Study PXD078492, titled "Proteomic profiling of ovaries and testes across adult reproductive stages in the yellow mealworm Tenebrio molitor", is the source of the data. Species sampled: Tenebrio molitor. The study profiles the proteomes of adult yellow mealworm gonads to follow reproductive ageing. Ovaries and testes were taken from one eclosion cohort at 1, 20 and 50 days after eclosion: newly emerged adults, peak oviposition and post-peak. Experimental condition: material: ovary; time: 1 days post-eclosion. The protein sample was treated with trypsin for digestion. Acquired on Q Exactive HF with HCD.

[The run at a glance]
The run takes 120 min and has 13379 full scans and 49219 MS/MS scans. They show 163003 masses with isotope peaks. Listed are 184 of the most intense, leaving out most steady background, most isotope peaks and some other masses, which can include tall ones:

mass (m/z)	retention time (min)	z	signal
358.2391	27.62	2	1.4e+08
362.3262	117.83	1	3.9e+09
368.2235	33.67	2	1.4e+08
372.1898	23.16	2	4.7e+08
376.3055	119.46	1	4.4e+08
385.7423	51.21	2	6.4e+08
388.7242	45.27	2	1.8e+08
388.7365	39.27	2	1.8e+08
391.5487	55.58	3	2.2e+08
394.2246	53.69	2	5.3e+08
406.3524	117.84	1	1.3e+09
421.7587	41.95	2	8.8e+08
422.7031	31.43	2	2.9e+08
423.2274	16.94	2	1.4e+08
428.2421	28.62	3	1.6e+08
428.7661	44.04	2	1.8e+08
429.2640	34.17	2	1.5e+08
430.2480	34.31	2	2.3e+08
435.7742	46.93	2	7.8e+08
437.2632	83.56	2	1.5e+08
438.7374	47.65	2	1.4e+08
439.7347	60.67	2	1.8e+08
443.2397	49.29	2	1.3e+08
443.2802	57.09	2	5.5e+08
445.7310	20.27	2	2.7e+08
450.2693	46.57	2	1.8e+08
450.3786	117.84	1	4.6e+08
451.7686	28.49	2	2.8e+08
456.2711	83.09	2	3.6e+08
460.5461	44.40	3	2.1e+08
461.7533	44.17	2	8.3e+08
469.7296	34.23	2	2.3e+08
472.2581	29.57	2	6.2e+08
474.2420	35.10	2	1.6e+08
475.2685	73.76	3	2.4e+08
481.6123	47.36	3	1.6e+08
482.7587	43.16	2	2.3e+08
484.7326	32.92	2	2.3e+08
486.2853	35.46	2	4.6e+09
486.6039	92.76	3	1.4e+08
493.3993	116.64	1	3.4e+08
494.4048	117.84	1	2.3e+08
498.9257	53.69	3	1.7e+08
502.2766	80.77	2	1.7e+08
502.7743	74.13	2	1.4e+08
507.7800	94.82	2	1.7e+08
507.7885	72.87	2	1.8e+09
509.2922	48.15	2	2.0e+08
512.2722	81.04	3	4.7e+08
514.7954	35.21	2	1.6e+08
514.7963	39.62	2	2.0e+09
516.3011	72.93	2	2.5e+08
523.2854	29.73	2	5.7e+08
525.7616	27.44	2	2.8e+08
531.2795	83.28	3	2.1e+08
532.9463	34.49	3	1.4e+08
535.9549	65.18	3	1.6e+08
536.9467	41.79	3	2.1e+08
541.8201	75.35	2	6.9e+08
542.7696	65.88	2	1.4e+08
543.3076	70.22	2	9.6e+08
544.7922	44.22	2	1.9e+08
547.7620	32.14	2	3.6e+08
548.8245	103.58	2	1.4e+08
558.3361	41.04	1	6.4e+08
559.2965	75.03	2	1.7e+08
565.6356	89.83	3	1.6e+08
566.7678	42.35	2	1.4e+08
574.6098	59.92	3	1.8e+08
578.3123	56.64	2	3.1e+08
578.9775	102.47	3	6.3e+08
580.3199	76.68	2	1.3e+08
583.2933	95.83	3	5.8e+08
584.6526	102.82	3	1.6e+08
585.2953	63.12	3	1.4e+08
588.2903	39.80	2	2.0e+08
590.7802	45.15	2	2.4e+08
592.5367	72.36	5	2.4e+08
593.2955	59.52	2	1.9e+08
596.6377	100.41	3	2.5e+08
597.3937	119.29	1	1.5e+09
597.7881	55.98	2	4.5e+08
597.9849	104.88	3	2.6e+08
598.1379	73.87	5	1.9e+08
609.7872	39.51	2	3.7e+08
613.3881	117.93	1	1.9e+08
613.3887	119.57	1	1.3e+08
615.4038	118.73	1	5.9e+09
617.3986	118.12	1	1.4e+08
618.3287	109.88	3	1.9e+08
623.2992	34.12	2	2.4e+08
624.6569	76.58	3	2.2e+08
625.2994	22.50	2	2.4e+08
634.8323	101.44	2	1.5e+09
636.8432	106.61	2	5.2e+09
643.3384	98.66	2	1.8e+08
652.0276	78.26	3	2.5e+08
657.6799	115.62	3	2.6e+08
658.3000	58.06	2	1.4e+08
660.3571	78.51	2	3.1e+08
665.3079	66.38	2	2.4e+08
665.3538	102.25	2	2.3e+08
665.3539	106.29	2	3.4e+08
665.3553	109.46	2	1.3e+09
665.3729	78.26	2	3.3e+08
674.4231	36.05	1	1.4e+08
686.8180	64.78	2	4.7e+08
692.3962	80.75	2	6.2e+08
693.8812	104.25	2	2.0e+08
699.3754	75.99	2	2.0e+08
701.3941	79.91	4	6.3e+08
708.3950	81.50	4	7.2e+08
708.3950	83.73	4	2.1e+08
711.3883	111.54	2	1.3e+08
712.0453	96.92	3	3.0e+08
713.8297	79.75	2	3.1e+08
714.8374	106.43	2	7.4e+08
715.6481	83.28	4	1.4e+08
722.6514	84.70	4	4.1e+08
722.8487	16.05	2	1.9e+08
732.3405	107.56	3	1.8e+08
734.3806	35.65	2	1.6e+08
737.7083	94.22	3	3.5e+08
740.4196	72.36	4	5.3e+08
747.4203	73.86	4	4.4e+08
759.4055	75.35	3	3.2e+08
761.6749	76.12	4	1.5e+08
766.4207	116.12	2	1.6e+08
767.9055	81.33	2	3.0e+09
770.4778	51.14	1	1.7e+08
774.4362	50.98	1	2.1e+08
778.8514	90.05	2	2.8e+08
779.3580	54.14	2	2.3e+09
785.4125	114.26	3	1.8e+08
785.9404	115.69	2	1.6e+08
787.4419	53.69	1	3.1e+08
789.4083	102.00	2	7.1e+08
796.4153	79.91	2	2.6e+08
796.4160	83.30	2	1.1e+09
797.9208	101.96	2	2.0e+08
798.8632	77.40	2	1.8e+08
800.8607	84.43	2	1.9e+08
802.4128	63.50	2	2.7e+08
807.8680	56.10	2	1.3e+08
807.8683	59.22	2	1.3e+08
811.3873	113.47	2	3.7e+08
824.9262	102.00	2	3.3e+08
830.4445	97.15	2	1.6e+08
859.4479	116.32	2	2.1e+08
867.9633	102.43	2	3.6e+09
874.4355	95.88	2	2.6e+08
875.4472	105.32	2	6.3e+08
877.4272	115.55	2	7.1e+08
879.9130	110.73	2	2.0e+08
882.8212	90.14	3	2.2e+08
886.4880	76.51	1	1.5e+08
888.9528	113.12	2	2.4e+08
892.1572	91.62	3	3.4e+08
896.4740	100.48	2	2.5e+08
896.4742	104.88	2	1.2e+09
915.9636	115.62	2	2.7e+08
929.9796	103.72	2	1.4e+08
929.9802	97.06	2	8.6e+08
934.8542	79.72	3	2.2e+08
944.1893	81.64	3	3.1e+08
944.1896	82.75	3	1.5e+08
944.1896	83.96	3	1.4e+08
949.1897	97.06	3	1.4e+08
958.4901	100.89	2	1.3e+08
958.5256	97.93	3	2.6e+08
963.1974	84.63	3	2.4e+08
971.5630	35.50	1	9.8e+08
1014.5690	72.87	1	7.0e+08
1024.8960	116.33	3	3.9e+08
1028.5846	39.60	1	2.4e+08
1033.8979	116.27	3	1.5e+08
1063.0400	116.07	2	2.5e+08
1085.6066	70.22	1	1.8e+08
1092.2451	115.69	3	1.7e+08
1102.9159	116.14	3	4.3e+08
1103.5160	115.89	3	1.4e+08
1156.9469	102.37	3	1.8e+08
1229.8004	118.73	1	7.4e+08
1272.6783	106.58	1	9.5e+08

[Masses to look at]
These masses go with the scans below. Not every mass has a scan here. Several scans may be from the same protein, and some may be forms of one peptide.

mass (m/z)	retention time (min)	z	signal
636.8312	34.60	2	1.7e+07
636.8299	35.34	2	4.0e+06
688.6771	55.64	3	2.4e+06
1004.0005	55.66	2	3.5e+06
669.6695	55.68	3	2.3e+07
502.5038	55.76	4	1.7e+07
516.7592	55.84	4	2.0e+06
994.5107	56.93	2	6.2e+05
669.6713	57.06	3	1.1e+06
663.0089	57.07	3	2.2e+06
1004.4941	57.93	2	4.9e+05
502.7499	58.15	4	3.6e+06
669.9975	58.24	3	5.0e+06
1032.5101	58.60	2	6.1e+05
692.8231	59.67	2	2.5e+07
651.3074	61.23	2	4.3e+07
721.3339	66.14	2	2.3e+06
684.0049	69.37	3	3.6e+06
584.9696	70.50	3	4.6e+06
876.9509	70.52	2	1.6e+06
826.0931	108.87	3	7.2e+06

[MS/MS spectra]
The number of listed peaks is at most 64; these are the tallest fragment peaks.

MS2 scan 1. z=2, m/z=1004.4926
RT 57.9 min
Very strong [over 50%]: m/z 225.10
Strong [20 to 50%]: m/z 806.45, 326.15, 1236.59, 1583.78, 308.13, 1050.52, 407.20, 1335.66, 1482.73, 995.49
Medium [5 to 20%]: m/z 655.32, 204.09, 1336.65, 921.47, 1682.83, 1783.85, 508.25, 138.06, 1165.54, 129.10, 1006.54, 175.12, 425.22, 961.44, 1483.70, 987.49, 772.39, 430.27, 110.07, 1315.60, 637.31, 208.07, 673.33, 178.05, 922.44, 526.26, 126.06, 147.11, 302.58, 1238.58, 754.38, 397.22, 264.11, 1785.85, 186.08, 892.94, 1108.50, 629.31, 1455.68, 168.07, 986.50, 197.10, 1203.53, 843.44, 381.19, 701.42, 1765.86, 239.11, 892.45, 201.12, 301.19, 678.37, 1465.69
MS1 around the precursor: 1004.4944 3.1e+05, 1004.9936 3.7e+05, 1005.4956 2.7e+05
Rank 1: SHTVTFVADEN(+0.98)GYRPSVK [99%]
Fragment ions: y1 +K = 147.11 | y4 +PSV = 430.27 | y7 +GYR = 806.45 | y8 +N(+0.98) = 921.47 | y9 +E = 1050.52 | y10 +D = 1165.54 | y11 +A = 1236.59 | y12 +V = 1335.66 | y13 +F = 1482.73 | y14 +T = 1583.78 | y15 +V = 1682.83 | y16 +T = 1783.85 | y16^2+ = 892.45 | b2 +SH = 225.10 | b3 +T = 326.15 | b4 +V = 425.22 | b5 +T = 526.26 | b6 +F = 673.33 | b7 +V = 772.39 | b8 +A = 843.44 | y1-H2O = 129.10 | y13-NH3 = 1465.69 | y16-H2O = 1765.86 | b3-H2O = 308.13 | b4-H2O = 407.20 | b5-H2O = 508.25 | b6-H2O = 655.32 | b7-H2O = 754.38 | b17-H2O^2+ = 922.44 | a2 = 197.10 | a4 = 397.22 | p-H2O^2+ = 995.49 | internal TV = 201.12 | internal HT = 239.11 | imm(H) = 110.07

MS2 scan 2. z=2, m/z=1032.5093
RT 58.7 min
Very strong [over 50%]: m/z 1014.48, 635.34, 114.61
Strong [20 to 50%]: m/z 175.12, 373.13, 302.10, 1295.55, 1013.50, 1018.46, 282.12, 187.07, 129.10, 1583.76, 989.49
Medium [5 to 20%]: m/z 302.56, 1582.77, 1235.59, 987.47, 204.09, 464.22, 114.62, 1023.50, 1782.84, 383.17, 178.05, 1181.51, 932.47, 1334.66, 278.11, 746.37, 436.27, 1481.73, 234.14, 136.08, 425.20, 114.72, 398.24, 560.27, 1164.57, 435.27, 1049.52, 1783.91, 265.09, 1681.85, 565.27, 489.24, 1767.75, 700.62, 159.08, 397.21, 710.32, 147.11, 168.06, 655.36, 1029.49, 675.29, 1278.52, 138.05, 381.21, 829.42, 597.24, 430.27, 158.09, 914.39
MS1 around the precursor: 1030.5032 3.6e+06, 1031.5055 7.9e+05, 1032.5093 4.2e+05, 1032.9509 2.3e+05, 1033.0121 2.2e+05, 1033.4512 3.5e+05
Rank 1: SH(+57.02)TVTFVADENGYRPSVK [60%]; or (+57.02)-SHTVTFVADENGYRPSVK [10%]
Fragment ions for the first candidate: y1 +K = 147.11 | y4 +PSV = 430.27 | y9 = 1049.52 | y10 +D = 1164.57 | y11 +A = 1235.59 | y12 +V = 1334.66 | y13 +F = 1481.73 | y14 +T = 1582.77 | y15 +V = 1681.85 | b2 +SH(+57.02) = 282.12 | b3 +T = 383.17 | b7 = 829.42 | y1-H2O = 129.10 | b4-H2O = 464.22 | b5-H2O = 565.27 | p-H2O^2+ = 1023.50 | imm(Y) = 136.08 | y14 M+1 = 1583.76

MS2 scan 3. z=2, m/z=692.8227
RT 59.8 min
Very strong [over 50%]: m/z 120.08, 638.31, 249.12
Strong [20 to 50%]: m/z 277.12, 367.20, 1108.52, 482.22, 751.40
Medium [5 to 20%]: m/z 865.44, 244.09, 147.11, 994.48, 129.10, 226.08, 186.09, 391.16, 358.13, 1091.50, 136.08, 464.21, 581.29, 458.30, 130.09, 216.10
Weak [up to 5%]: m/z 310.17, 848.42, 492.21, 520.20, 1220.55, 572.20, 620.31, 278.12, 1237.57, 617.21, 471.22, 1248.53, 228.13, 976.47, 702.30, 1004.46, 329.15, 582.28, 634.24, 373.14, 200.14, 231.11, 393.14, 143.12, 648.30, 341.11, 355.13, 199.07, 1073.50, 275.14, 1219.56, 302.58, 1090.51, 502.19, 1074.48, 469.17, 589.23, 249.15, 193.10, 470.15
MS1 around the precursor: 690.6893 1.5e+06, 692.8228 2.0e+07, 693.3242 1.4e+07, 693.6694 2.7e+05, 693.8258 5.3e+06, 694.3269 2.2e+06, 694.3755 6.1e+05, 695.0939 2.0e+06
Rank 1: FENENIGVDGYK [99%]
Fragment ions: y1 +K = 147.11 | y2 +Y = 310.17 | y3 +G = 367.20 | y4 +D = 482.22 | y5 +V = 581.29 | y6 +G = 638.31 | y7 +I = 751.40 | y8 +N = 865.44 | y9 +E = 994.48 | y10 +N = 1108.52 | y11 +E = 1237.57 | b2 +FE = 277.12 | b3 +N = 391.16 | b4 +E = 520.20 | b5 +N = 634.24 | y1-H2O = 129.10 | y1-NH3 = 130.09 | y4-H2O = 464.21 | y6-H2O = 620.31 | y8-NH3 = 848.42 | y9-H2O = 976.47 | y10-H2O = 1090.51 | y10-NH3 = 1091.50 | y11-H2O = 1219.56 | y11-NH3 = 1220.55 | b4-H2O = 502.19 | b5-NH3 = 617.21 | a2 = 249.12 | a4 = 492.21 | internal NI-CO = 200.14 | internal EN-CO = 216.10 | internal EN-H2O = 226.08 | internal NI = 228.13 | internal EN = 244.09 | internal GVDG = 329.15 | internal NEN = 358.13 | internal NENI = 471.22 | imm(F) = 120.08 | imm(Y) = 136.08

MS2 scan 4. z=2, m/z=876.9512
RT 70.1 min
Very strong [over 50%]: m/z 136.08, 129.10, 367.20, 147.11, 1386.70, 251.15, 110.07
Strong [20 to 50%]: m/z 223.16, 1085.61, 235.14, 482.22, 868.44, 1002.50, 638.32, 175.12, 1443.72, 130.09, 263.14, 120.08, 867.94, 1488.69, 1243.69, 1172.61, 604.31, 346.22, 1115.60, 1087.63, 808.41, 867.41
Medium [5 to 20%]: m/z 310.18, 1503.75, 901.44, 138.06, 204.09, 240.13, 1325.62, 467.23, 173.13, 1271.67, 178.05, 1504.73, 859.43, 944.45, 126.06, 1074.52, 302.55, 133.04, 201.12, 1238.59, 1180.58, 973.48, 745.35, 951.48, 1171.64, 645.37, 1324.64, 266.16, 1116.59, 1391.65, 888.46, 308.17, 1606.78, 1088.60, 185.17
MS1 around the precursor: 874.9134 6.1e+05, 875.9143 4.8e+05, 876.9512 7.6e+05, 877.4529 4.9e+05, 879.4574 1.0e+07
Compared with scan 3, this peptide measures about 368.26 Da heavier. Shared peaks include that scan's y1, y2, y3, y4 and y6. Shifted by that mass: that scan's b2 to 645.37 (b5 here), b4 to 888.46 (b7 here), b5 to 1002.50 (b8 here).
Rank 1: IVRFENENIGVDGYK [99%]
Fragment ions: y1 +K = 147.11 | y2 +Y = 310.18 | y3 +G = 367.20 | y4 +D = 482.22 | y6 +GV = 638.32 | b5 = 645.37 | b7 +NE = 888.46 | b8 +N = 1002.50 | b10 +IG = 1172.61 | b11 +V = 1271.67 | b12 +D = 1386.70 | b13 +G = 1443.72 | b14 +Y = 1606.78 | y1-H2O = 129.10 | y1-NH3 = 130.09 | a2 = 185.17 | a11 = 1243.69 | p-H2O^2+ = 867.94 | p-NH3^2+ = 868.44 | imm(F) = 120.08 | imm(Y) = 136.08

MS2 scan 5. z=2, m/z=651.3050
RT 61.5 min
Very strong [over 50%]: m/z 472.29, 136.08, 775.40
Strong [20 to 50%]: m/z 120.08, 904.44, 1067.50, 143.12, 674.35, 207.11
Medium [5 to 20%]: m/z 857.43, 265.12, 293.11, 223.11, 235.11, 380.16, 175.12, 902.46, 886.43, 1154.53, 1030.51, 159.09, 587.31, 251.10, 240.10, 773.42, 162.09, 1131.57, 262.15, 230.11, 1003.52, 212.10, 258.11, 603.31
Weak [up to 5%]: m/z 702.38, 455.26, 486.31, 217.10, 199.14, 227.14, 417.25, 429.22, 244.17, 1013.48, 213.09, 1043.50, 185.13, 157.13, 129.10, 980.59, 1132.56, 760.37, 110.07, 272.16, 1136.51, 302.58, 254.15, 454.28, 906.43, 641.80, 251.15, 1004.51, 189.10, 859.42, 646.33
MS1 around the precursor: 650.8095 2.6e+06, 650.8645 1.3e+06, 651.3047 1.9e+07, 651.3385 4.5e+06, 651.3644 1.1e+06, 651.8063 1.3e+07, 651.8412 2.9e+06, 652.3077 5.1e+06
Rank 1: FSYETSDPISR [99%]
Fragment ions: y1 +R = 175.12 | y2 +S = 262.15 | y4 +PI = 472.29 | y5 +D = 587.31 | y6 +S = 674.35 | y7 +T = 775.40 | y8 +E = 904.44 | y9 +Y = 1067.50 | y10 +S = 1154.53 | b2 +FS = 235.11 | y4-H2O = 454.28 | y4-NH3 = 455.26 | y8-H2O = 886.43 | y10-H2O = 1136.51 | b2-H2O = 217.10 | b3-H2O = 380.16 | a2 = 207.11 | internal DP = 213.09 | internal SY-CO = 223.11 | internal SY = 251.10 | internal YE-CO = 265.12 | internal YE = 293.11 | imm(F) = 120.08 | imm(Y) = 136.08

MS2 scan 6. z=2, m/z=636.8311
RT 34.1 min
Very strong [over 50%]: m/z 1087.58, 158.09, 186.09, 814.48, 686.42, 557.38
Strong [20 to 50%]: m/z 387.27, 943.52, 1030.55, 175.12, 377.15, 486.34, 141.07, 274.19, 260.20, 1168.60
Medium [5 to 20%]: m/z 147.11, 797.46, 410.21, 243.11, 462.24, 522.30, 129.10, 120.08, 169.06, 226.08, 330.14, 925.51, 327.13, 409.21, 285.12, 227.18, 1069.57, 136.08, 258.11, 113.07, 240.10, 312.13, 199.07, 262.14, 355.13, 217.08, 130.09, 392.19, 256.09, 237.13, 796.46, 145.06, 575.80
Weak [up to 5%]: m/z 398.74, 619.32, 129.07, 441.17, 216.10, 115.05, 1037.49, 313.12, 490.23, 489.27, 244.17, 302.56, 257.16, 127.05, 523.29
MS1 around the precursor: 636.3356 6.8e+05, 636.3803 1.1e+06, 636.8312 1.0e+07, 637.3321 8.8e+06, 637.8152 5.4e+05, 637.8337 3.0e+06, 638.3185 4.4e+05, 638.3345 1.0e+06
Rank 1: NAGSEQEAVIVR [99%]
Fragment ions: y1 +R = 175.12 | y2 +V = 274.19 | y3 +I = 387.27 | y4 +V = 486.34 | y5 +A = 557.38 | y6 +E = 686.42 | y7 +Q = 814.48 | y8 +E = 943.52 | y9 +S = 1030.55 | y10 +G = 1087.58 | b2 +NA = 186.09 | b3 +G = 243.11 | b4 +S = 330.14 | y2-NH3 = 257.16 | y7-H2O = 796.46 | y7-NH3 = 797.46 | y7-H2O^2+ = 398.74 | y8-H2O = 925.51 | y10-H2O = 1069.57 | b2-NH3 = 169.06 | b3-NH3 = 226.08 | b4-H2O = 312.13 | b4-NH3 = 313.12 | b5-H2O = 441.17 | a2 = 158.09 | internal GS-H2O = 127.05 | internal AG = 129.07 | internal GS = 145.06 | internal SE-H2O = 199.07 | internal AGS = 216.10 | internal SE = 217.08 | internal EQ-H2O = 240.10 | internal EQ = 258.11

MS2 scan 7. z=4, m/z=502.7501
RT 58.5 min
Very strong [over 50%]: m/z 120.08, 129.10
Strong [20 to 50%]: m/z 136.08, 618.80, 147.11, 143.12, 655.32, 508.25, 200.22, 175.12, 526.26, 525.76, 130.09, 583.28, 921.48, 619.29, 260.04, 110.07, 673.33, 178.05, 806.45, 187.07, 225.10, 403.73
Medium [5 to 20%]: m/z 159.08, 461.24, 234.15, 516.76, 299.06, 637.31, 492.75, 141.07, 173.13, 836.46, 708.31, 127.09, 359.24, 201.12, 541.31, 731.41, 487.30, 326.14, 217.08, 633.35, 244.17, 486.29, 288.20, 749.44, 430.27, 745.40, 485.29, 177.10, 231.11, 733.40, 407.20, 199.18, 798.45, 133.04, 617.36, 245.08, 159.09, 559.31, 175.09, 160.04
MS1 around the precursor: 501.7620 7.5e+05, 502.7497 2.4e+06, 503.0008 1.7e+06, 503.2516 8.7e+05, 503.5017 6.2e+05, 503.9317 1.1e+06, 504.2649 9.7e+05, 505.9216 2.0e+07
The same neutral mass as scan 1, in a different charge state. The peaks in common include that scan's b2, b3, b5, b6, y1, y4, y7 and y8.
Rank 1: SHTVTFVADEN(+0.98)GYRPSVK [99%]
Fragment ions: y1 +K = 147.11 | y4 +PSV = 430.27 | y6 +YR = 749.44 | y7 +G = 806.45 | y7^2+ = 403.73 | y8 +N(+0.98) = 921.48 | y8^2+ = 461.24 | y9^2+ +E = 525.76 | y10^2+ +D = 583.28 | y11^2+ +A = 618.80 | b2 +SH = 225.10 | b3 +T = 326.14 | b5 +VT = 526.26 | b6 +F = 673.33 | y1-H2O = 129.10 | y1-NH3 = 130.09 | y9-H2O^2+ = 516.76 | b4-H2O = 407.20 | b5-H2O = 508.25 | b6-H2O = 655.32 | internal AD-CO = 159.08 | internal TV-CO = 173.13 | internal AD = 187.07 | internal TV = 201.12 | internal DE-CO = 217.08 | internal DE = 245.08 | imm(H) = 110.07 | imm(F) = 120.08 | imm(Y) = 136.08

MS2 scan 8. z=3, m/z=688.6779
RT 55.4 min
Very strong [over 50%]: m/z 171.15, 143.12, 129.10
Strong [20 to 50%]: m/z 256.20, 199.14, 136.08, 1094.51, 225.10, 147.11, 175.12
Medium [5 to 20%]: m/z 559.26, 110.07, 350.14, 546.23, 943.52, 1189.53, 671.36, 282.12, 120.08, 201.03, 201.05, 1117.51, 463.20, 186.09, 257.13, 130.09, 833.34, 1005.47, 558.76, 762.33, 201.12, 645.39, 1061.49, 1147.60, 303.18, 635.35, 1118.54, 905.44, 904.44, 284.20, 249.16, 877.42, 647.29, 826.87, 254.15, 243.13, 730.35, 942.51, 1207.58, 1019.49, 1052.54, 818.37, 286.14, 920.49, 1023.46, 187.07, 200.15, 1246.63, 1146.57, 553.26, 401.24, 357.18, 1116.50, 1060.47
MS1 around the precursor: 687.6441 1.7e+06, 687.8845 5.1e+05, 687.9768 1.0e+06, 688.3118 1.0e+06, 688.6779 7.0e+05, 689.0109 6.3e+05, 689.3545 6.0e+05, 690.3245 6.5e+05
Rank 1: SH(+57.02)TVTFVADENGYRPSVK [30%]
Fragment ions: y1 +K = 147.11 | y8 = 920.49 | b2 +SH(+57.02) = 282.12 | b6 = 730.35 | y1-H2O = 129.10 | y1-NH3 = 130.09 | y10-H2O = 1146.57 | imm(H) = 110.07 | imm(F) = 120.08 | imm(Y) = 136.08

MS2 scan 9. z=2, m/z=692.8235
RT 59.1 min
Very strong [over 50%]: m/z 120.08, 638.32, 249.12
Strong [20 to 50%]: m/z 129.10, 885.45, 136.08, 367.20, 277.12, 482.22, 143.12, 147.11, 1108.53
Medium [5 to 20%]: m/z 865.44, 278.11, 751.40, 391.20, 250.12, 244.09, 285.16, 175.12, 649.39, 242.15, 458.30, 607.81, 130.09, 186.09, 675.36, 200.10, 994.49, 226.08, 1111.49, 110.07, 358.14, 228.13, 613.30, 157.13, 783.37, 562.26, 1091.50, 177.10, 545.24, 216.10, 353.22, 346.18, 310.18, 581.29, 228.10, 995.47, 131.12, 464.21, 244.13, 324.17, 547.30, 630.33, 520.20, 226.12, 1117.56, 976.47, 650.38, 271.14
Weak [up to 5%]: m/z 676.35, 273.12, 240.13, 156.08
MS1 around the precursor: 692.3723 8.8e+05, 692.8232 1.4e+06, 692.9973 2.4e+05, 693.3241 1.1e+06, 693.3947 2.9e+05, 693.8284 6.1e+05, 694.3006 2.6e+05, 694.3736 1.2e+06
The same precursor as scan 3. The peaks in common include that scan's y3, y4, y5, y6, y7, y8, y9 and y10.
Rank 1: FENENIGVDGYK [99%]
Fragment ions: y1 +K = 147.11 | y2 +Y = 310.18 | y3 +G = 367.20 | y4 +D = 482.22 | y5 +V = 581.29 | y6 +G = 638.32 | y7 +I = 751.40 | y8 +N = 865.44 | y9 +E = 994.49 | y10 +N = 1108.53 | b2 +FE = 277.12 | b4 +NE = 520.20 | y1-H2O = 129.10 | y1-NH3 = 130.09 | y4-H2O = 464.21 | y9-H2O = 976.47 | y10-NH3 = 1091.50 | a2 = 249.12 | internal EN-CO = 216.10 | internal EN-H2O = 226.08 | internal NI = 228.13 | internal EN = 244.09 | internal NIG = 285.16 | internal NEN = 358.14 | imm(F) = 120.08 | imm(Y) = 136.08

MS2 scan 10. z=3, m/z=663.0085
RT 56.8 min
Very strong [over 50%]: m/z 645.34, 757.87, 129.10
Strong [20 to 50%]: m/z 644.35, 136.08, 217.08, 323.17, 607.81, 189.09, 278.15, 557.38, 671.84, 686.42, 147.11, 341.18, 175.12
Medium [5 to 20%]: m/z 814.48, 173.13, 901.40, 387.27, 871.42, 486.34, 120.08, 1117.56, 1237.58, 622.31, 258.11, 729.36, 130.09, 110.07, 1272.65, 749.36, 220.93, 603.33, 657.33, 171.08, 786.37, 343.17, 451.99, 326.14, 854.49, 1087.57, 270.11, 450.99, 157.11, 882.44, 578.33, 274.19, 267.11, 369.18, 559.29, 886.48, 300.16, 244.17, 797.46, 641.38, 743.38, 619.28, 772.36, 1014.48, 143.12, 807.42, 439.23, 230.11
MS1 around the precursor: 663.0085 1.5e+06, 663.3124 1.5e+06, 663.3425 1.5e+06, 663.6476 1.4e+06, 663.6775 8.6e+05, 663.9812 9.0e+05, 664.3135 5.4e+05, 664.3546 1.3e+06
Compared with scan 6, this peptide measures about 714.36 Da heavier. Shared peaks include that scan's y1, y2, y3, y4, y5, y6, y7 and y10.
Rank 1: SEAGELKNAGSEQEAVIVR [99%]
Fragment ions: y1 +R = 175.12 | y2 +V = 274.19 | y3 +I = 387.27 | y4 +V = 486.34 | y5 +A = 557.38 | y6 +E = 686.42 | y7 +Q = 814.48 | y10 +GSE = 1087.57 | y12 +NA = 1272.65 | b2 +SE = 217.08 | y1-H2O = 157.11 | b3-H2O = 270.11 | b9-H2O = 882.44 | a2 = 189.09 | p-NH3^3+ = 657.33 | internal EAG = 258.11 | internal GEL = 300.16

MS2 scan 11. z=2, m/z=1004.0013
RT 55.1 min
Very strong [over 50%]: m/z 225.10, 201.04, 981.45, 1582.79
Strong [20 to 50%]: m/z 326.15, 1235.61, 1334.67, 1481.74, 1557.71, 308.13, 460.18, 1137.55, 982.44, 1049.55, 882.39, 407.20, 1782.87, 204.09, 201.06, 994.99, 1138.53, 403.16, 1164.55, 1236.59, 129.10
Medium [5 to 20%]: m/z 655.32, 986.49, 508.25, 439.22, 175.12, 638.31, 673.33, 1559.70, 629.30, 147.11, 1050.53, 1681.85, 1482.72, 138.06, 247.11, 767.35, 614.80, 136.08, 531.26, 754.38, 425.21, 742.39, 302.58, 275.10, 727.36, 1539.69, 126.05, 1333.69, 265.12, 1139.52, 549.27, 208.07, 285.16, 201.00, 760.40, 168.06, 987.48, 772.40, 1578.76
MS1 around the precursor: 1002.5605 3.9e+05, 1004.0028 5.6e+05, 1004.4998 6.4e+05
Relative to scan 1, the neutral mass is about 0.98 Da lighter. Recurring here: that scan's b2, b3, b4, b6, b7 and y1. Shifted by that mass: scan 1's y9 to 1049.55, y10 to 1164.55, y11 to 1235.61, y12 to 1334.67, y13 to 1481.74.
Rank 1: SHTVTFVADENGYRPSVK [99%]
Fragment ions: y1 +K = 147.11 | y9 = 1049.55 | y10 +D = 1164.55 | y11 +A = 1235.61 | y12 +V = 1334.67 | y13 +F = 1481.74 | y14 +T = 1582.79 | y15 +V = 1681.85 | y16 +T = 1782.87 | b2 +SH = 225.10 | b3 +T = 326.15 | b4 +V = 425.21 | b6 +TF = 673.33 | b7 +V = 772.40 | y1-H2O = 129.10 | b3-H2O = 308.13 | b4-H2O = 407.20 | b5-H2O = 508.25 | b6-H2O = 655.32 | b7-H2O = 754.38 | b14-H2O = 1559.70 | p-H2O^2+ = 994.99 | imm(Y) = 136.08

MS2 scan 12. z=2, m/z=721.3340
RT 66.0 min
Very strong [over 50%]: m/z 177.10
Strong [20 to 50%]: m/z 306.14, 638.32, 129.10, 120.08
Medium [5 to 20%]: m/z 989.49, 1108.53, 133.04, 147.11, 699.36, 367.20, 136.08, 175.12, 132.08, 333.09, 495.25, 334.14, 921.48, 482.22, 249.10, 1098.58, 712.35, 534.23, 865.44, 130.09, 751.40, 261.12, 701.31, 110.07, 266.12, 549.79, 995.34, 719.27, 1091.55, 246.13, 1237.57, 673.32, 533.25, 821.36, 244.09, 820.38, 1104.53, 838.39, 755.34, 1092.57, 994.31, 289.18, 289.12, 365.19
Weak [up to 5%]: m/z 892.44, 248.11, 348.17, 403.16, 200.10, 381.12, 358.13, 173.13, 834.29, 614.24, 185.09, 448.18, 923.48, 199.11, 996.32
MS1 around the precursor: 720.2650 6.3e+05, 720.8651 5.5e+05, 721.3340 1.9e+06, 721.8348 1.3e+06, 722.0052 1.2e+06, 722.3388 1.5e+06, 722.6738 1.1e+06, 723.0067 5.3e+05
Compared with scan 9, this peptide measures about 57.02 Da heavier. Recurring here: scan 9's y1, y3, y4, y6, y7, y8 and y10. Shifted by that mass: scan 9's b2 to 334.14.
Rank 1: (+57.02)-FENENIGVDGYK [85%]
Fragment ions: y1 +K = 147.11 | y3 +GY = 367.20 | y4 +D = 482.22 | y6 +GV = 638.32 | y7 +I = 751.40 | y8 +N = 865.44 | y10 +NE = 1108.53 | y11 +E = 1237.57 | b2 +(+57.02)-FE = 334.14 | y1-H2O = 129.10 | y1-NH3 = 130.09 | a1 = 177.10 | a2 = 306.14 | internal EN = 244.09 | imm(F) = 120.08 | imm(Y) = 136.08

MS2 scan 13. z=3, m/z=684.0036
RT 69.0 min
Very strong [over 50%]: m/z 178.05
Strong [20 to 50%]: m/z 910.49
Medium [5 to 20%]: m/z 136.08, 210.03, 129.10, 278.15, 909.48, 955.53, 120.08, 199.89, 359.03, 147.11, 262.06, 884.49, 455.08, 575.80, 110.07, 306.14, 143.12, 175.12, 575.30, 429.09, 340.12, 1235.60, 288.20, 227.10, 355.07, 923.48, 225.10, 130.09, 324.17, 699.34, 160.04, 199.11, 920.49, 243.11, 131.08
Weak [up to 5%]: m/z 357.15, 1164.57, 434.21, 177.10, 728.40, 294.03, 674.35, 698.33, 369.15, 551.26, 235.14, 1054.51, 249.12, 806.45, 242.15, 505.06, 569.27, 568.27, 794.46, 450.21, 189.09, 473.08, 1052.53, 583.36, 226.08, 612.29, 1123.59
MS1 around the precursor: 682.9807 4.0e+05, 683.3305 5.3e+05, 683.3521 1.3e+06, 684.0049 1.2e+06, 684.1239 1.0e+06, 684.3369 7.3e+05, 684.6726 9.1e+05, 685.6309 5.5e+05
Rank 1: (+43.01)-SHTVTFVADENGYRPSVK [30%]
Fragment ions: y1 +K = 147.11 | y7 = 806.45 | y8 +N = 920.49 | y10 +DE = 1164.57 | y11 +A = 1235.60 | b3 +(+43.01)-SHT = 369.15 | b5 +VT = 569.27 | y1-H2O = 129.10 | y1-NH3 = 130.09 | b4-H2O = 450.21 | b5-H2O = 551.26 | b6-H2O = 698.33 | imm(H) = 110.07 | imm(F) = 120.08 | imm(Y) = 136.08

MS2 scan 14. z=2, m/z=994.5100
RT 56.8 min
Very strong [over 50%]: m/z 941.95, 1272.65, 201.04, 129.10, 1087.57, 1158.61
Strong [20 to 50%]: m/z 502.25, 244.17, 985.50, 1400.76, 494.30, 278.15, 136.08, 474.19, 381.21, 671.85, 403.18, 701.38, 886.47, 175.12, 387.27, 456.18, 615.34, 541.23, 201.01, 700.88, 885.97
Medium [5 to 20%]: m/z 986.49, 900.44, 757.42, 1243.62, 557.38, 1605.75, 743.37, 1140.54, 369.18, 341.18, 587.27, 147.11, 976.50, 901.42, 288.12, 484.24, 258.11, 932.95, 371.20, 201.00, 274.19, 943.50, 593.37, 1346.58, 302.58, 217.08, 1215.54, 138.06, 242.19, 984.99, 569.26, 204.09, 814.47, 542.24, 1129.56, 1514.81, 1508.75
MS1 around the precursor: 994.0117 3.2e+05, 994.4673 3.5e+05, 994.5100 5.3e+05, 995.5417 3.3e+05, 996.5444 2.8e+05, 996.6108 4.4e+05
Rank 1: SEAGELKNAGSEQEAVIVR with an M+1 precursor [99%]
Fragment ions: y1 +R = 175.12 | y2 +V = 274.19 | y3 +I = 387.27 | y5 +AV = 557.38 | y7 +QE = 814.47 | y8 +E = 943.50 | y10 +GS = 1087.57 | y11 +A = 1158.61 | y12 +N = 1272.65 | y13 +K = 1400.76 | y13^2+ = 700.88 | y14^2+ +L = 757.42 | y17^2+ +AGE = 885.97 | b2 +SE = 217.08 | b3 +A = 288.12 | b5 +GE = 474.19 | b6 +L = 587.27 | b9 +KNA = 900.44 | b5-H2O = 456.18 | b6-H2O = 569.26 | p-H2O^2+ = 984.99 | p-NH3^2+ = 985.50 | internal EAG = 258.11 | internal AGEL = 371.20 | y13^2+ M+1 = 701.38 | y17^2+ M+1 = 886.47

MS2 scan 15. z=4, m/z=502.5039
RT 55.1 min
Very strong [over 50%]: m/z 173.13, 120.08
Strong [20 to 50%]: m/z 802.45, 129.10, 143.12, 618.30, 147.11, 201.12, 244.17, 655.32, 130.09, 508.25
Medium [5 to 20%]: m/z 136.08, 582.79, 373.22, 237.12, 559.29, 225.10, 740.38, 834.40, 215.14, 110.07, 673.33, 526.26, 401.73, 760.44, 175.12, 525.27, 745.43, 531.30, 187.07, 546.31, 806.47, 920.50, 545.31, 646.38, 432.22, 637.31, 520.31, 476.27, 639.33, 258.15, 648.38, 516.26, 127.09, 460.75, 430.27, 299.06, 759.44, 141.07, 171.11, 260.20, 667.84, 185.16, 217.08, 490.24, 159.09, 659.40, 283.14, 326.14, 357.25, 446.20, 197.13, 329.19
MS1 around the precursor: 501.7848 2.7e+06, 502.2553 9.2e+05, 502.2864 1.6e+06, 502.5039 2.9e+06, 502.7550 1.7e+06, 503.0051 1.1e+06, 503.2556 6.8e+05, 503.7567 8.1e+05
Same neutral mass as scan 11, in a different charge state and at about the same time. The peaks in common include scan 11's b2, b6 and y1.
Rank 1: SHTVTFVADENGYRPSVK [99%]
Fragment ions: y1 +K = 147.11 | y4 +PSV = 430.27 | y8 = 920.50 | y8^2+ = 460.75 | y9^2+ +E = 525.27 | y10^2+ +D = 582.79 | y11^2+ +A = 618.30 | y12^2+ +V = 667.84 | b2 +SH = 225.10 | b5 +TVT = 526.26 | b6 +F = 673.33 | y1-H2O = 129.10 | y1-NH3 = 130.09 | y9-H2O^2+ = 516.26 | b5-H2O = 508.25 | b6-H2O = 655.32 | imm(H) = 110.07 | imm(F) = 120.08 | imm(Y) = 136.08

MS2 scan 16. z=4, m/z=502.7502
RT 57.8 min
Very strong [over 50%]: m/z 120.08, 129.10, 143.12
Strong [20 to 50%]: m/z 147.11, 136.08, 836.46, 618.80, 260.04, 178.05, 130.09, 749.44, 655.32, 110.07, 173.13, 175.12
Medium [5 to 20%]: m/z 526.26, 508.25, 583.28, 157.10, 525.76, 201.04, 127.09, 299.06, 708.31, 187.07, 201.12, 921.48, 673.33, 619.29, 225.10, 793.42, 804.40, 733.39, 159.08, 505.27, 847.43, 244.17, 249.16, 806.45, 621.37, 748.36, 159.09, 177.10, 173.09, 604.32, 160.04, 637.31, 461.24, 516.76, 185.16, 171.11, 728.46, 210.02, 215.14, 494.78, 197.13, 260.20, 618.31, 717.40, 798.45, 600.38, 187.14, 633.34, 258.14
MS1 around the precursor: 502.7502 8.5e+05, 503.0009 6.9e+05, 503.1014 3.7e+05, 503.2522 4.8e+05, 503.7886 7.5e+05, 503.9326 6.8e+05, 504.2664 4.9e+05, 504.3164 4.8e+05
Same precursor as scan 7. Shared peaks include scan 7's y1, y6, y7, y8, y8^2+, y9^2+, y10^2+ and y11^2+.
Rank 1: SHTVTFVADEN(+0.98)GYRPSVK [99%]
Fragment ions: y1 +K = 147.11 | y6 = 749.44 | y7 +G = 806.45 | y8 +N(+0.98) = 921.48 | y8^2+ = 461.24 | y9^2+ +E = 525.76 | y10^2+ +D = 583.28 | y11^2+ +A = 618.80 | b2 +SH = 225.10 | b5 +TVT = 526.26 | b6 +F = 673.33 | y1-H2O = 129.10 | y1-NH3 = 130.09 | y9-H2O^2+ = 516.76 | b5-H2O = 508.25 | b6-H2O = 655.32 | imm(H) = 110.07 | imm(F) = 120.08 | imm(Y) = 136.08

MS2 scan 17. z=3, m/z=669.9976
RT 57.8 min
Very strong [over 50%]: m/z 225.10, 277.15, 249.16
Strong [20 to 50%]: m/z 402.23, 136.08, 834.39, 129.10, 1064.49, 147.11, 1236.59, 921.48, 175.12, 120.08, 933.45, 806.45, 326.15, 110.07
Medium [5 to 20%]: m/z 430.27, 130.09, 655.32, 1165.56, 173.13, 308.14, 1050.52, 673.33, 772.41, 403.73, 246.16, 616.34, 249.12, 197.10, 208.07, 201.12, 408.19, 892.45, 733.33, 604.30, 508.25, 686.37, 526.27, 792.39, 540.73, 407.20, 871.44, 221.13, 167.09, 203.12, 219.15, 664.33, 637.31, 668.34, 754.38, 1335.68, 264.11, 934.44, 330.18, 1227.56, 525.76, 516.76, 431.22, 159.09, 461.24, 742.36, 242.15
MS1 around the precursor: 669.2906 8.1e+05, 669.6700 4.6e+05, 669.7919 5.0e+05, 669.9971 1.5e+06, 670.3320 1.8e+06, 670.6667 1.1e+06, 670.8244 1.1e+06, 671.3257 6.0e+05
Same neutral mass as scan 7, at another charge. The peaks in common include that scan's b6, y1, y4, y7, y7^2+, y8, y8^2+ and y9^2+.
Rank 1: SHTVTFVADEN(+0.98)GYRPSVK [99%]
Fragment ions: y1 +K = 147.11 | y4 +PSV = 430.27 | y7 +GYR = 806.45 | y7^2+ = 403.73 | y8 +N(+0.98) = 921.48 | y8^2+ = 461.24 | y9 +E = 1050.52 | y9^2+ = 525.76 | y10 +D = 1165.56 | y11 +A = 1236.59 | y12 +V = 1335.68 | y12^2+ = 668.34 | y14^2+ +TF = 792.39 | y16^2+ +TV = 892.45 | b2 +SH = 225.10 | b3 +T = 326.15 | b5 +VT = 526.27 | b6 +F = 673.33 | b7 +V = 772.41 | y1-H2O = 129.10 | y1-NH3 = 130.09 | y9-H2O^2+ = 516.76 | b3-H2O = 308.14 | b4-H2O = 407.20 | b5-H2O = 508.25 | b6-H2O = 655.32 | b7-H2O = 754.38 | a2 = 197.10 | p-NH3^3+ = 664.33 | internal TV-CO = 173.13 | internal TV = 201.12 | internal TF-CO = 221.13 | internal TF = 249.12 | imm(H) = 110.07 | imm(F) = 120.08 | imm(Y) = 136.08

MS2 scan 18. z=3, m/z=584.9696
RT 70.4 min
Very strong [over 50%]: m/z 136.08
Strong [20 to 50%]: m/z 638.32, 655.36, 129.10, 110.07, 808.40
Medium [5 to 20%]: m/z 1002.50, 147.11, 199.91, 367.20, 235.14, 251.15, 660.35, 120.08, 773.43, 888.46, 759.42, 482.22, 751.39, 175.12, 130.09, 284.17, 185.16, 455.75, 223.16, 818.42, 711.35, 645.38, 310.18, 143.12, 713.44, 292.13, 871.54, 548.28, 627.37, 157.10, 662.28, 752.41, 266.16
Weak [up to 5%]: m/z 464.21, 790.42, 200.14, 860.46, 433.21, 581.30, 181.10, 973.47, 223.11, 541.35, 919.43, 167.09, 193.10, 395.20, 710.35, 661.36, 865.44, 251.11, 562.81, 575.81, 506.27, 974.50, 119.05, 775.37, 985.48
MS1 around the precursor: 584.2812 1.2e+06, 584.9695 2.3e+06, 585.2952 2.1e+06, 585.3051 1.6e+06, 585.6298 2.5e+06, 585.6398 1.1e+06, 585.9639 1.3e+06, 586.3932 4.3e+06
The same neutral mass as scan 4, at another charge and at about the same time. Recurring here: scan 4's b5, b7, b8, y1, y2, y3, y4 and y6.
Rank 1: IVRFENENIGVDGYK [99%]
Fragment ions: y1 +K = 147.11 | y2 +Y = 310.18 | y3 +G = 367.20 | y4 +D = 482.22 | y5 +V = 581.30 | y6 +G = 638.32 | y7 +I = 751.39 | y8 +N = 865.44 | b5 = 645.38 | b6 +N = 759.42 | b7 +E = 888.46 | b8 +N = 1002.50 | y1-H2O = 129.10 | y1-NH3 = 130.09 | y4-H2O = 464.21 | b5-H2O = 627.37 | b8-NH3 = 985.48 | a2 = 185.16 | a7 = 860.46 | internal GV = 157.10 | imm(F) = 120.08 | imm(Y) = 136.08

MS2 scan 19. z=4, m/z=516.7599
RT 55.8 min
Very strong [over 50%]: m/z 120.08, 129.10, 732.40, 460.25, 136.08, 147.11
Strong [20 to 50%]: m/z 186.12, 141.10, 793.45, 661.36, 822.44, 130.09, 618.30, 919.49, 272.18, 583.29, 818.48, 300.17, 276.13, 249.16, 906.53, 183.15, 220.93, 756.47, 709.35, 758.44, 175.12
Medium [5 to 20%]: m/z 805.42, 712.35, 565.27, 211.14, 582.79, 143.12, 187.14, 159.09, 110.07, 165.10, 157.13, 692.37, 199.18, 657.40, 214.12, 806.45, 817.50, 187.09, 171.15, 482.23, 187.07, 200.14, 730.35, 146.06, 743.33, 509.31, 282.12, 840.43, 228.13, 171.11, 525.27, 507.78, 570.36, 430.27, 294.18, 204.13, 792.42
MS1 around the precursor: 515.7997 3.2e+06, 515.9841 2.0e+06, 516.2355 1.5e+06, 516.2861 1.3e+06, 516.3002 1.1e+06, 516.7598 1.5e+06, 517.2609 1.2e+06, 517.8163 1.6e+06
Rank 1: (+57.02)-SHTVTFVADENGYRPSVK [45%]; or SH(+57.02)TVTFVADENGYRPSVK [30%]
Fragment ions for the first candidate: y1 +K = 147.11 | y4 +PSV = 430.27 | y7 +GYR = 806.45 | y9^2+ +EN = 525.27 | y10^2+ +D = 582.79 | y11^2+ +A = 618.30 | b2 +(+57.02)-SH = 282.12 | b5 +TVT = 583.29 | b6 +F = 730.35 | y1-H2O = 129.10 | y1-NH3 = 130.09 | y6-NH3 = 732.40 | b5-H2O = 565.27 | imm(H) = 110.07 | imm(F) = 120.08 | imm(Y) = 136.08

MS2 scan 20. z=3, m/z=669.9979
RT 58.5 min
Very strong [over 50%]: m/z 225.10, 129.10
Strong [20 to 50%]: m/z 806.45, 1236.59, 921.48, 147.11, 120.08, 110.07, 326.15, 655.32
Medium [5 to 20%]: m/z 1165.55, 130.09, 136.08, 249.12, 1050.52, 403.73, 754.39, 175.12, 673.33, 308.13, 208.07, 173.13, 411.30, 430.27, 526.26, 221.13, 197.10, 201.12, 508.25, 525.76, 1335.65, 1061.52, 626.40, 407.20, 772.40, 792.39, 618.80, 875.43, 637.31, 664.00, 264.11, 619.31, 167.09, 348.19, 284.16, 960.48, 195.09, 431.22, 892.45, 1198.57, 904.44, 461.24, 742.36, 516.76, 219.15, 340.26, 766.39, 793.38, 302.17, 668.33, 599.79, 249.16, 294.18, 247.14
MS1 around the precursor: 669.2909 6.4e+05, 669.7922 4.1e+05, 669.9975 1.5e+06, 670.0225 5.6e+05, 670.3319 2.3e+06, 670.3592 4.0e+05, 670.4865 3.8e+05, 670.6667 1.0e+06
The same neutral mass as scan 16, in a different charge state. Recurring here: that scan's b5, b6, y1, y7, y8, y8^2+, y9^2+ and y11^2+.
Rank 1: SHTVTFVADEN(+0.98)GYRPSVK [99%]
Fragment ions: y1 +K = 147.11 | y4 +PSV = 430.27 | y7 +GYR = 806.45 | y7^2+ = 403.73 | y8 +N(+0.98) = 921.48 | y8^2+ = 461.24 | y9 +E = 1050.52 | y9^2+ = 525.76 | y10 +D = 1165.55 | y11 +A = 1236.59 | y11^2+ = 618.80 | y12 +V = 1335.65 | y12^2+ = 668.33 | y14^2+ +TF = 792.39 | y16^2+ +TV = 892.45 | b2 +SH = 225.10 | b3 +T = 326.15 | b5 +VT = 526.26 | b6 +F = 673.33 | b7 +V = 772.40 | y1-H2O = 129.10 | y1-NH3 = 130.09 | y8-NH3 = 904.44 | y9-H2O^2+ = 516.76 | b3-H2O = 308.13 | b4-H2O = 407.20 | b5-H2O = 508.25 | b6-H2O = 655.32 | b7-H2O = 754.39 | a2 = 197.10 | internal TV-CO = 173.13 | internal TV = 201.12 | internal FV-CO = 219.15 | internal TF-CO = 221.13 | internal FV = 247.14 | internal TF = 249.12 | internal PSV = 284.16 | internal TVT = 302.17 | internal VTF = 348.19 | imm(H) = 110.07 | imm(F) = 120.08 | imm(Y) = 136.08

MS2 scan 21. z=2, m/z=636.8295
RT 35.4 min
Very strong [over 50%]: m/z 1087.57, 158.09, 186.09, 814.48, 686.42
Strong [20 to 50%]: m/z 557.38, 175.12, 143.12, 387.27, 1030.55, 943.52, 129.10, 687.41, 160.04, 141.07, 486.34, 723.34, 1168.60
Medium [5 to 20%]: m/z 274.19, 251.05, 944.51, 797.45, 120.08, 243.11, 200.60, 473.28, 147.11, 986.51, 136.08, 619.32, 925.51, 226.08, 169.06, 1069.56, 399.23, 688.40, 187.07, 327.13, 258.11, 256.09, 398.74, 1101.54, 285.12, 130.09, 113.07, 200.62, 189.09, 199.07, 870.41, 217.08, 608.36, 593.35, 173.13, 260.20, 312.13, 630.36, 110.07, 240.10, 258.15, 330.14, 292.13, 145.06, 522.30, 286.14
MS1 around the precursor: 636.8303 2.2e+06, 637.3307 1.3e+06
Same precursor as scan 6. Recurring here: scan 6's y3, y4, y5, y6, y7, y8, y9 and y10.
Rank 1: NAGSEQEAVIVR [99%]
Fragment ions: y1 +R = 175.12 | y2 +V = 274.19 | y3 +I = 387.27 | y4 +V = 486.34 | y5 +A = 557.38 | y6 +E = 686.42 | y7 +Q = 814.48 | y8 +E = 943.52 | y9 +S = 1030.55 | y10 +G = 1087.57 | b2 +NA = 186.09 | b3 +G = 243.11 | b4 +S = 330.14 | y7-NH3 = 797.45 | y7-H2O^2+ = 398.74 | y7-NH3^2+ = 399.23 | y8-H2O = 925.51 | y10-H2O = 1069.56 | b2-NH3 = 169.06 | b3-NH3 = 226.08 | b4-H2O = 312.13 | a2 = 158.09 | internal GS = 145.06 | internal SE-CO = 189.09 | internal SE-H2O = 199.07 | internal SE = 217.08 | internal EQ-H2O = 240.10 | internal EQ = 258.11

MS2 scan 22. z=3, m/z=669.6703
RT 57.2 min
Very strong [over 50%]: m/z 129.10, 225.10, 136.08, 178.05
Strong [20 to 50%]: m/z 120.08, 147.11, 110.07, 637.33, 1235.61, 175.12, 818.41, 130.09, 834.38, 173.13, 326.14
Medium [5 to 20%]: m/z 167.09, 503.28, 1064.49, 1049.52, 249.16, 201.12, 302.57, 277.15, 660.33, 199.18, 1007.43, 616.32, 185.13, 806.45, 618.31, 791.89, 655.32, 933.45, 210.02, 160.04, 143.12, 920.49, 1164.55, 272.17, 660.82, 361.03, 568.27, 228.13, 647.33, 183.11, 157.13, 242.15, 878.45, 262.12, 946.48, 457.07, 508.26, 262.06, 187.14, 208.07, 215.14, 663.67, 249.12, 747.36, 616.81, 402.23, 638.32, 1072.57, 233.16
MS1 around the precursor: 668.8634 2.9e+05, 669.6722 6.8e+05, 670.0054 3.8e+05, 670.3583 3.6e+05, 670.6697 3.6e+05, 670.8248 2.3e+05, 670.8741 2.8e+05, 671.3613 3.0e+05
Same neutral mass as scan 11, at another charge, but 2 min later. The peaks in common include that scan's b2, b3, y1, y9, y10 and y11.
Rank 1: SHTVTFVADENGYRPSVK [99%]
Fragment ions: y1 +K = 147.11 | y7 = 806.45 | y8 +N = 920.49 | y9 +E = 1049.52 | y10 +D = 1164.55 | y11 +A = 1235.61 | y11^2+ = 618.31 | y14^2+ +TFV = 791.89 | b2 +SH = 225.10 | b3 +T = 326.14 | y1-H2O = 129.10 | y1-NH3 = 130.09 | b5-H2O = 508.26 | b6-H2O = 655.32 | p-H2O^3+ = 663.67 | imm(H) = 110.07 | imm(F) = 120.08 | imm(Y) = 136.08

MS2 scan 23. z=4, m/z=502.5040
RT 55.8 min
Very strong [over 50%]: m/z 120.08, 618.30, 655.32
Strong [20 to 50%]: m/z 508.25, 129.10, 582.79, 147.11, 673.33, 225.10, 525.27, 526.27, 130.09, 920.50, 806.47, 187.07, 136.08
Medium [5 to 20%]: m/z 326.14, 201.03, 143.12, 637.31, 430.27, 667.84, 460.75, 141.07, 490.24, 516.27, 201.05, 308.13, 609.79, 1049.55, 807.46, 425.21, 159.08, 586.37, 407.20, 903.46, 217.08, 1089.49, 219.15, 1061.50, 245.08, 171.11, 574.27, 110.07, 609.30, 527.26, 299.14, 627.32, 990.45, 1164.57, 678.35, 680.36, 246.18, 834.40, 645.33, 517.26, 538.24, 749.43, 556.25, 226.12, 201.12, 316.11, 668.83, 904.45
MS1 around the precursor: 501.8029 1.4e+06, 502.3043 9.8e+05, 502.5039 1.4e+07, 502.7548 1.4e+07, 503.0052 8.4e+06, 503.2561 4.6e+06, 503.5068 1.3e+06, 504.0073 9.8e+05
The same precursor as scan 15. Shared peaks include scan 15's y1, y4, y8, y8^2+, y9^2+, y10^2+, y11^2+ and y12^2+.
Rank 1: SHTVTFVADENGYRPSVK [99%]
Fragment ions: y1 +K = 147.11 | y2 +V = 246.18 | y4 +PS = 430.27 | y5 +R = 586.37 | y6 +Y = 749.43 | y8 +NG = 920.50 | y8^2+ = 460.75 | y9 +E = 1049.55 | y9^2+ = 525.27 | y10 +D = 1164.57 | y10^2+ = 582.79 | y11^2+ +A = 618.30 | y12^2+ +V = 667.84 | b2 +SH = 225.10 | b3 +T = 326.14 | b4 +V = 425.21 | b5 +T = 526.27 | b6 +F = 673.33 | y1-H2O = 129.10 | y1-NH3 = 130.09 | y8-NH3 = 903.46 | y9-H2O^2+ = 516.27 | y10-NH3^2+ = 574.27 | y11-H2O^2+ = 609.30 | y11-NH3^2+ = 609.79 | b3-H2O = 308.13 | b4-H2O = 407.20 | b5-H2O = 508.25 | b6-H2O = 655.32 | internal VA-CO = 143.12 | internal AD-CO = 159.08 | internal VA = 171.11 | internal AD = 187.07 | internal TV = 201.12 | internal DE-CO = 217.08 | internal DE = 245.08 | internal ADE = 316.11 | imm(H) = 110.07 | imm(F) = 120.08 | imm(Y) = 136.08

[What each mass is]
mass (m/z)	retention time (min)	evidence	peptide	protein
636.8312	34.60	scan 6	NAGSEQEAVIVR	Uncharacterized protein (A0A8J6HDV0)
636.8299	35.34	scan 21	NAGSEQEAVIVR	Uncharacterized protein (A0A8J6HDV0)
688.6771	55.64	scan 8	SH(+57.02)TVTFVADENGYRPSVK (only a guess)	Uncharacterized protein (A0A8J6HDV0), if the peptide is right
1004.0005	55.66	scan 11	SHTVTFVADENGYRPSVK	Uncharacterized protein (A0A8J6HDV0)
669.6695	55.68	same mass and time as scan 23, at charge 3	SHTVTFVADENGYRPSVK	Uncharacterized protein (A0A8J6HDV0)
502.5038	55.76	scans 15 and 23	SHTVTFVADENGYRPSVK	Uncharacterized protein (A0A8J6HDV0)
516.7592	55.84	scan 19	(+57.02)-SHTVTFVADENGYRPSVK (only a guess)	Uncharacterized protein (A0A8J6HDV0), if the peptide is right
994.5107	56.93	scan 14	SEAGELKNAGSEQEAVIVR with an M+1 precursor	Uncharacterized protein (A0A8J6HDV0)
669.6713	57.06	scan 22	SHTVTFVADENGYRPSVK	Uncharacterized protein (A0A8J6HDV0)
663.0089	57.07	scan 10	SEAGELKNAGSEQEAVIVR	Uncharacterized protein (A0A8J6HDV0)
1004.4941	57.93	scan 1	SHTVTFVADEN(+0.98)GYRPSVK	Uncharacterized protein (A0A8J6HDV0)
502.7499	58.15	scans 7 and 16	SHTVTFVADEN(+0.98)GYRPSVK	Uncharacterized protein (A0A8J6HDV0)
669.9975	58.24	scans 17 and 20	SHTVTFVADEN(+0.98)GYRPSVK	Uncharacterized protein (A0A8J6HDV0)
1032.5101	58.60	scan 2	SH(+57.02)TVTFVADENGYRPSVK (uncertain)	Uncharacterized protein (A0A8J6HDV0), if the peptide is right
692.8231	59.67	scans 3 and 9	FENENIGVDGYK	Uncharacterized protein (A0A8J6HDV0)
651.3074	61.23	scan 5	FSYETSDPISR	Uncharacterized protein (A0A8J6HDV0)
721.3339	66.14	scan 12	(+57.02)-FENENIGVDGYK	Uncharacterized protein (A0A8J6HDV0)
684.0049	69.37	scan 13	(+43.01)-SHTVTFVADENGYRPSVK (only a guess)	Uncharacterized protein (A0A8J6HDV0), if the peptide is right
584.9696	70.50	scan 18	IVRFENENIGVDGYK	Uncharacterized protein (A0A8J6HDV0)
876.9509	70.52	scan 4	IVRFENENIGVDGYK	Uncharacterized protein (A0A8J6HDV0)
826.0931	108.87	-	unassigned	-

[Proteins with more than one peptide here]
- Scans 1, 3, 4, 5, 6, 7, 9, 10, 11, 12, 14, 15, 16, 17, 18, 20, 21, 22 and 23: 6 peptides of Uncharacterized protein (GEV33_010524, A0A8J6HDV0). These scans cover residues 348-365 and 427-471 of its 1645 residues. Scans 2, 8, 13 and 19 may belong here too.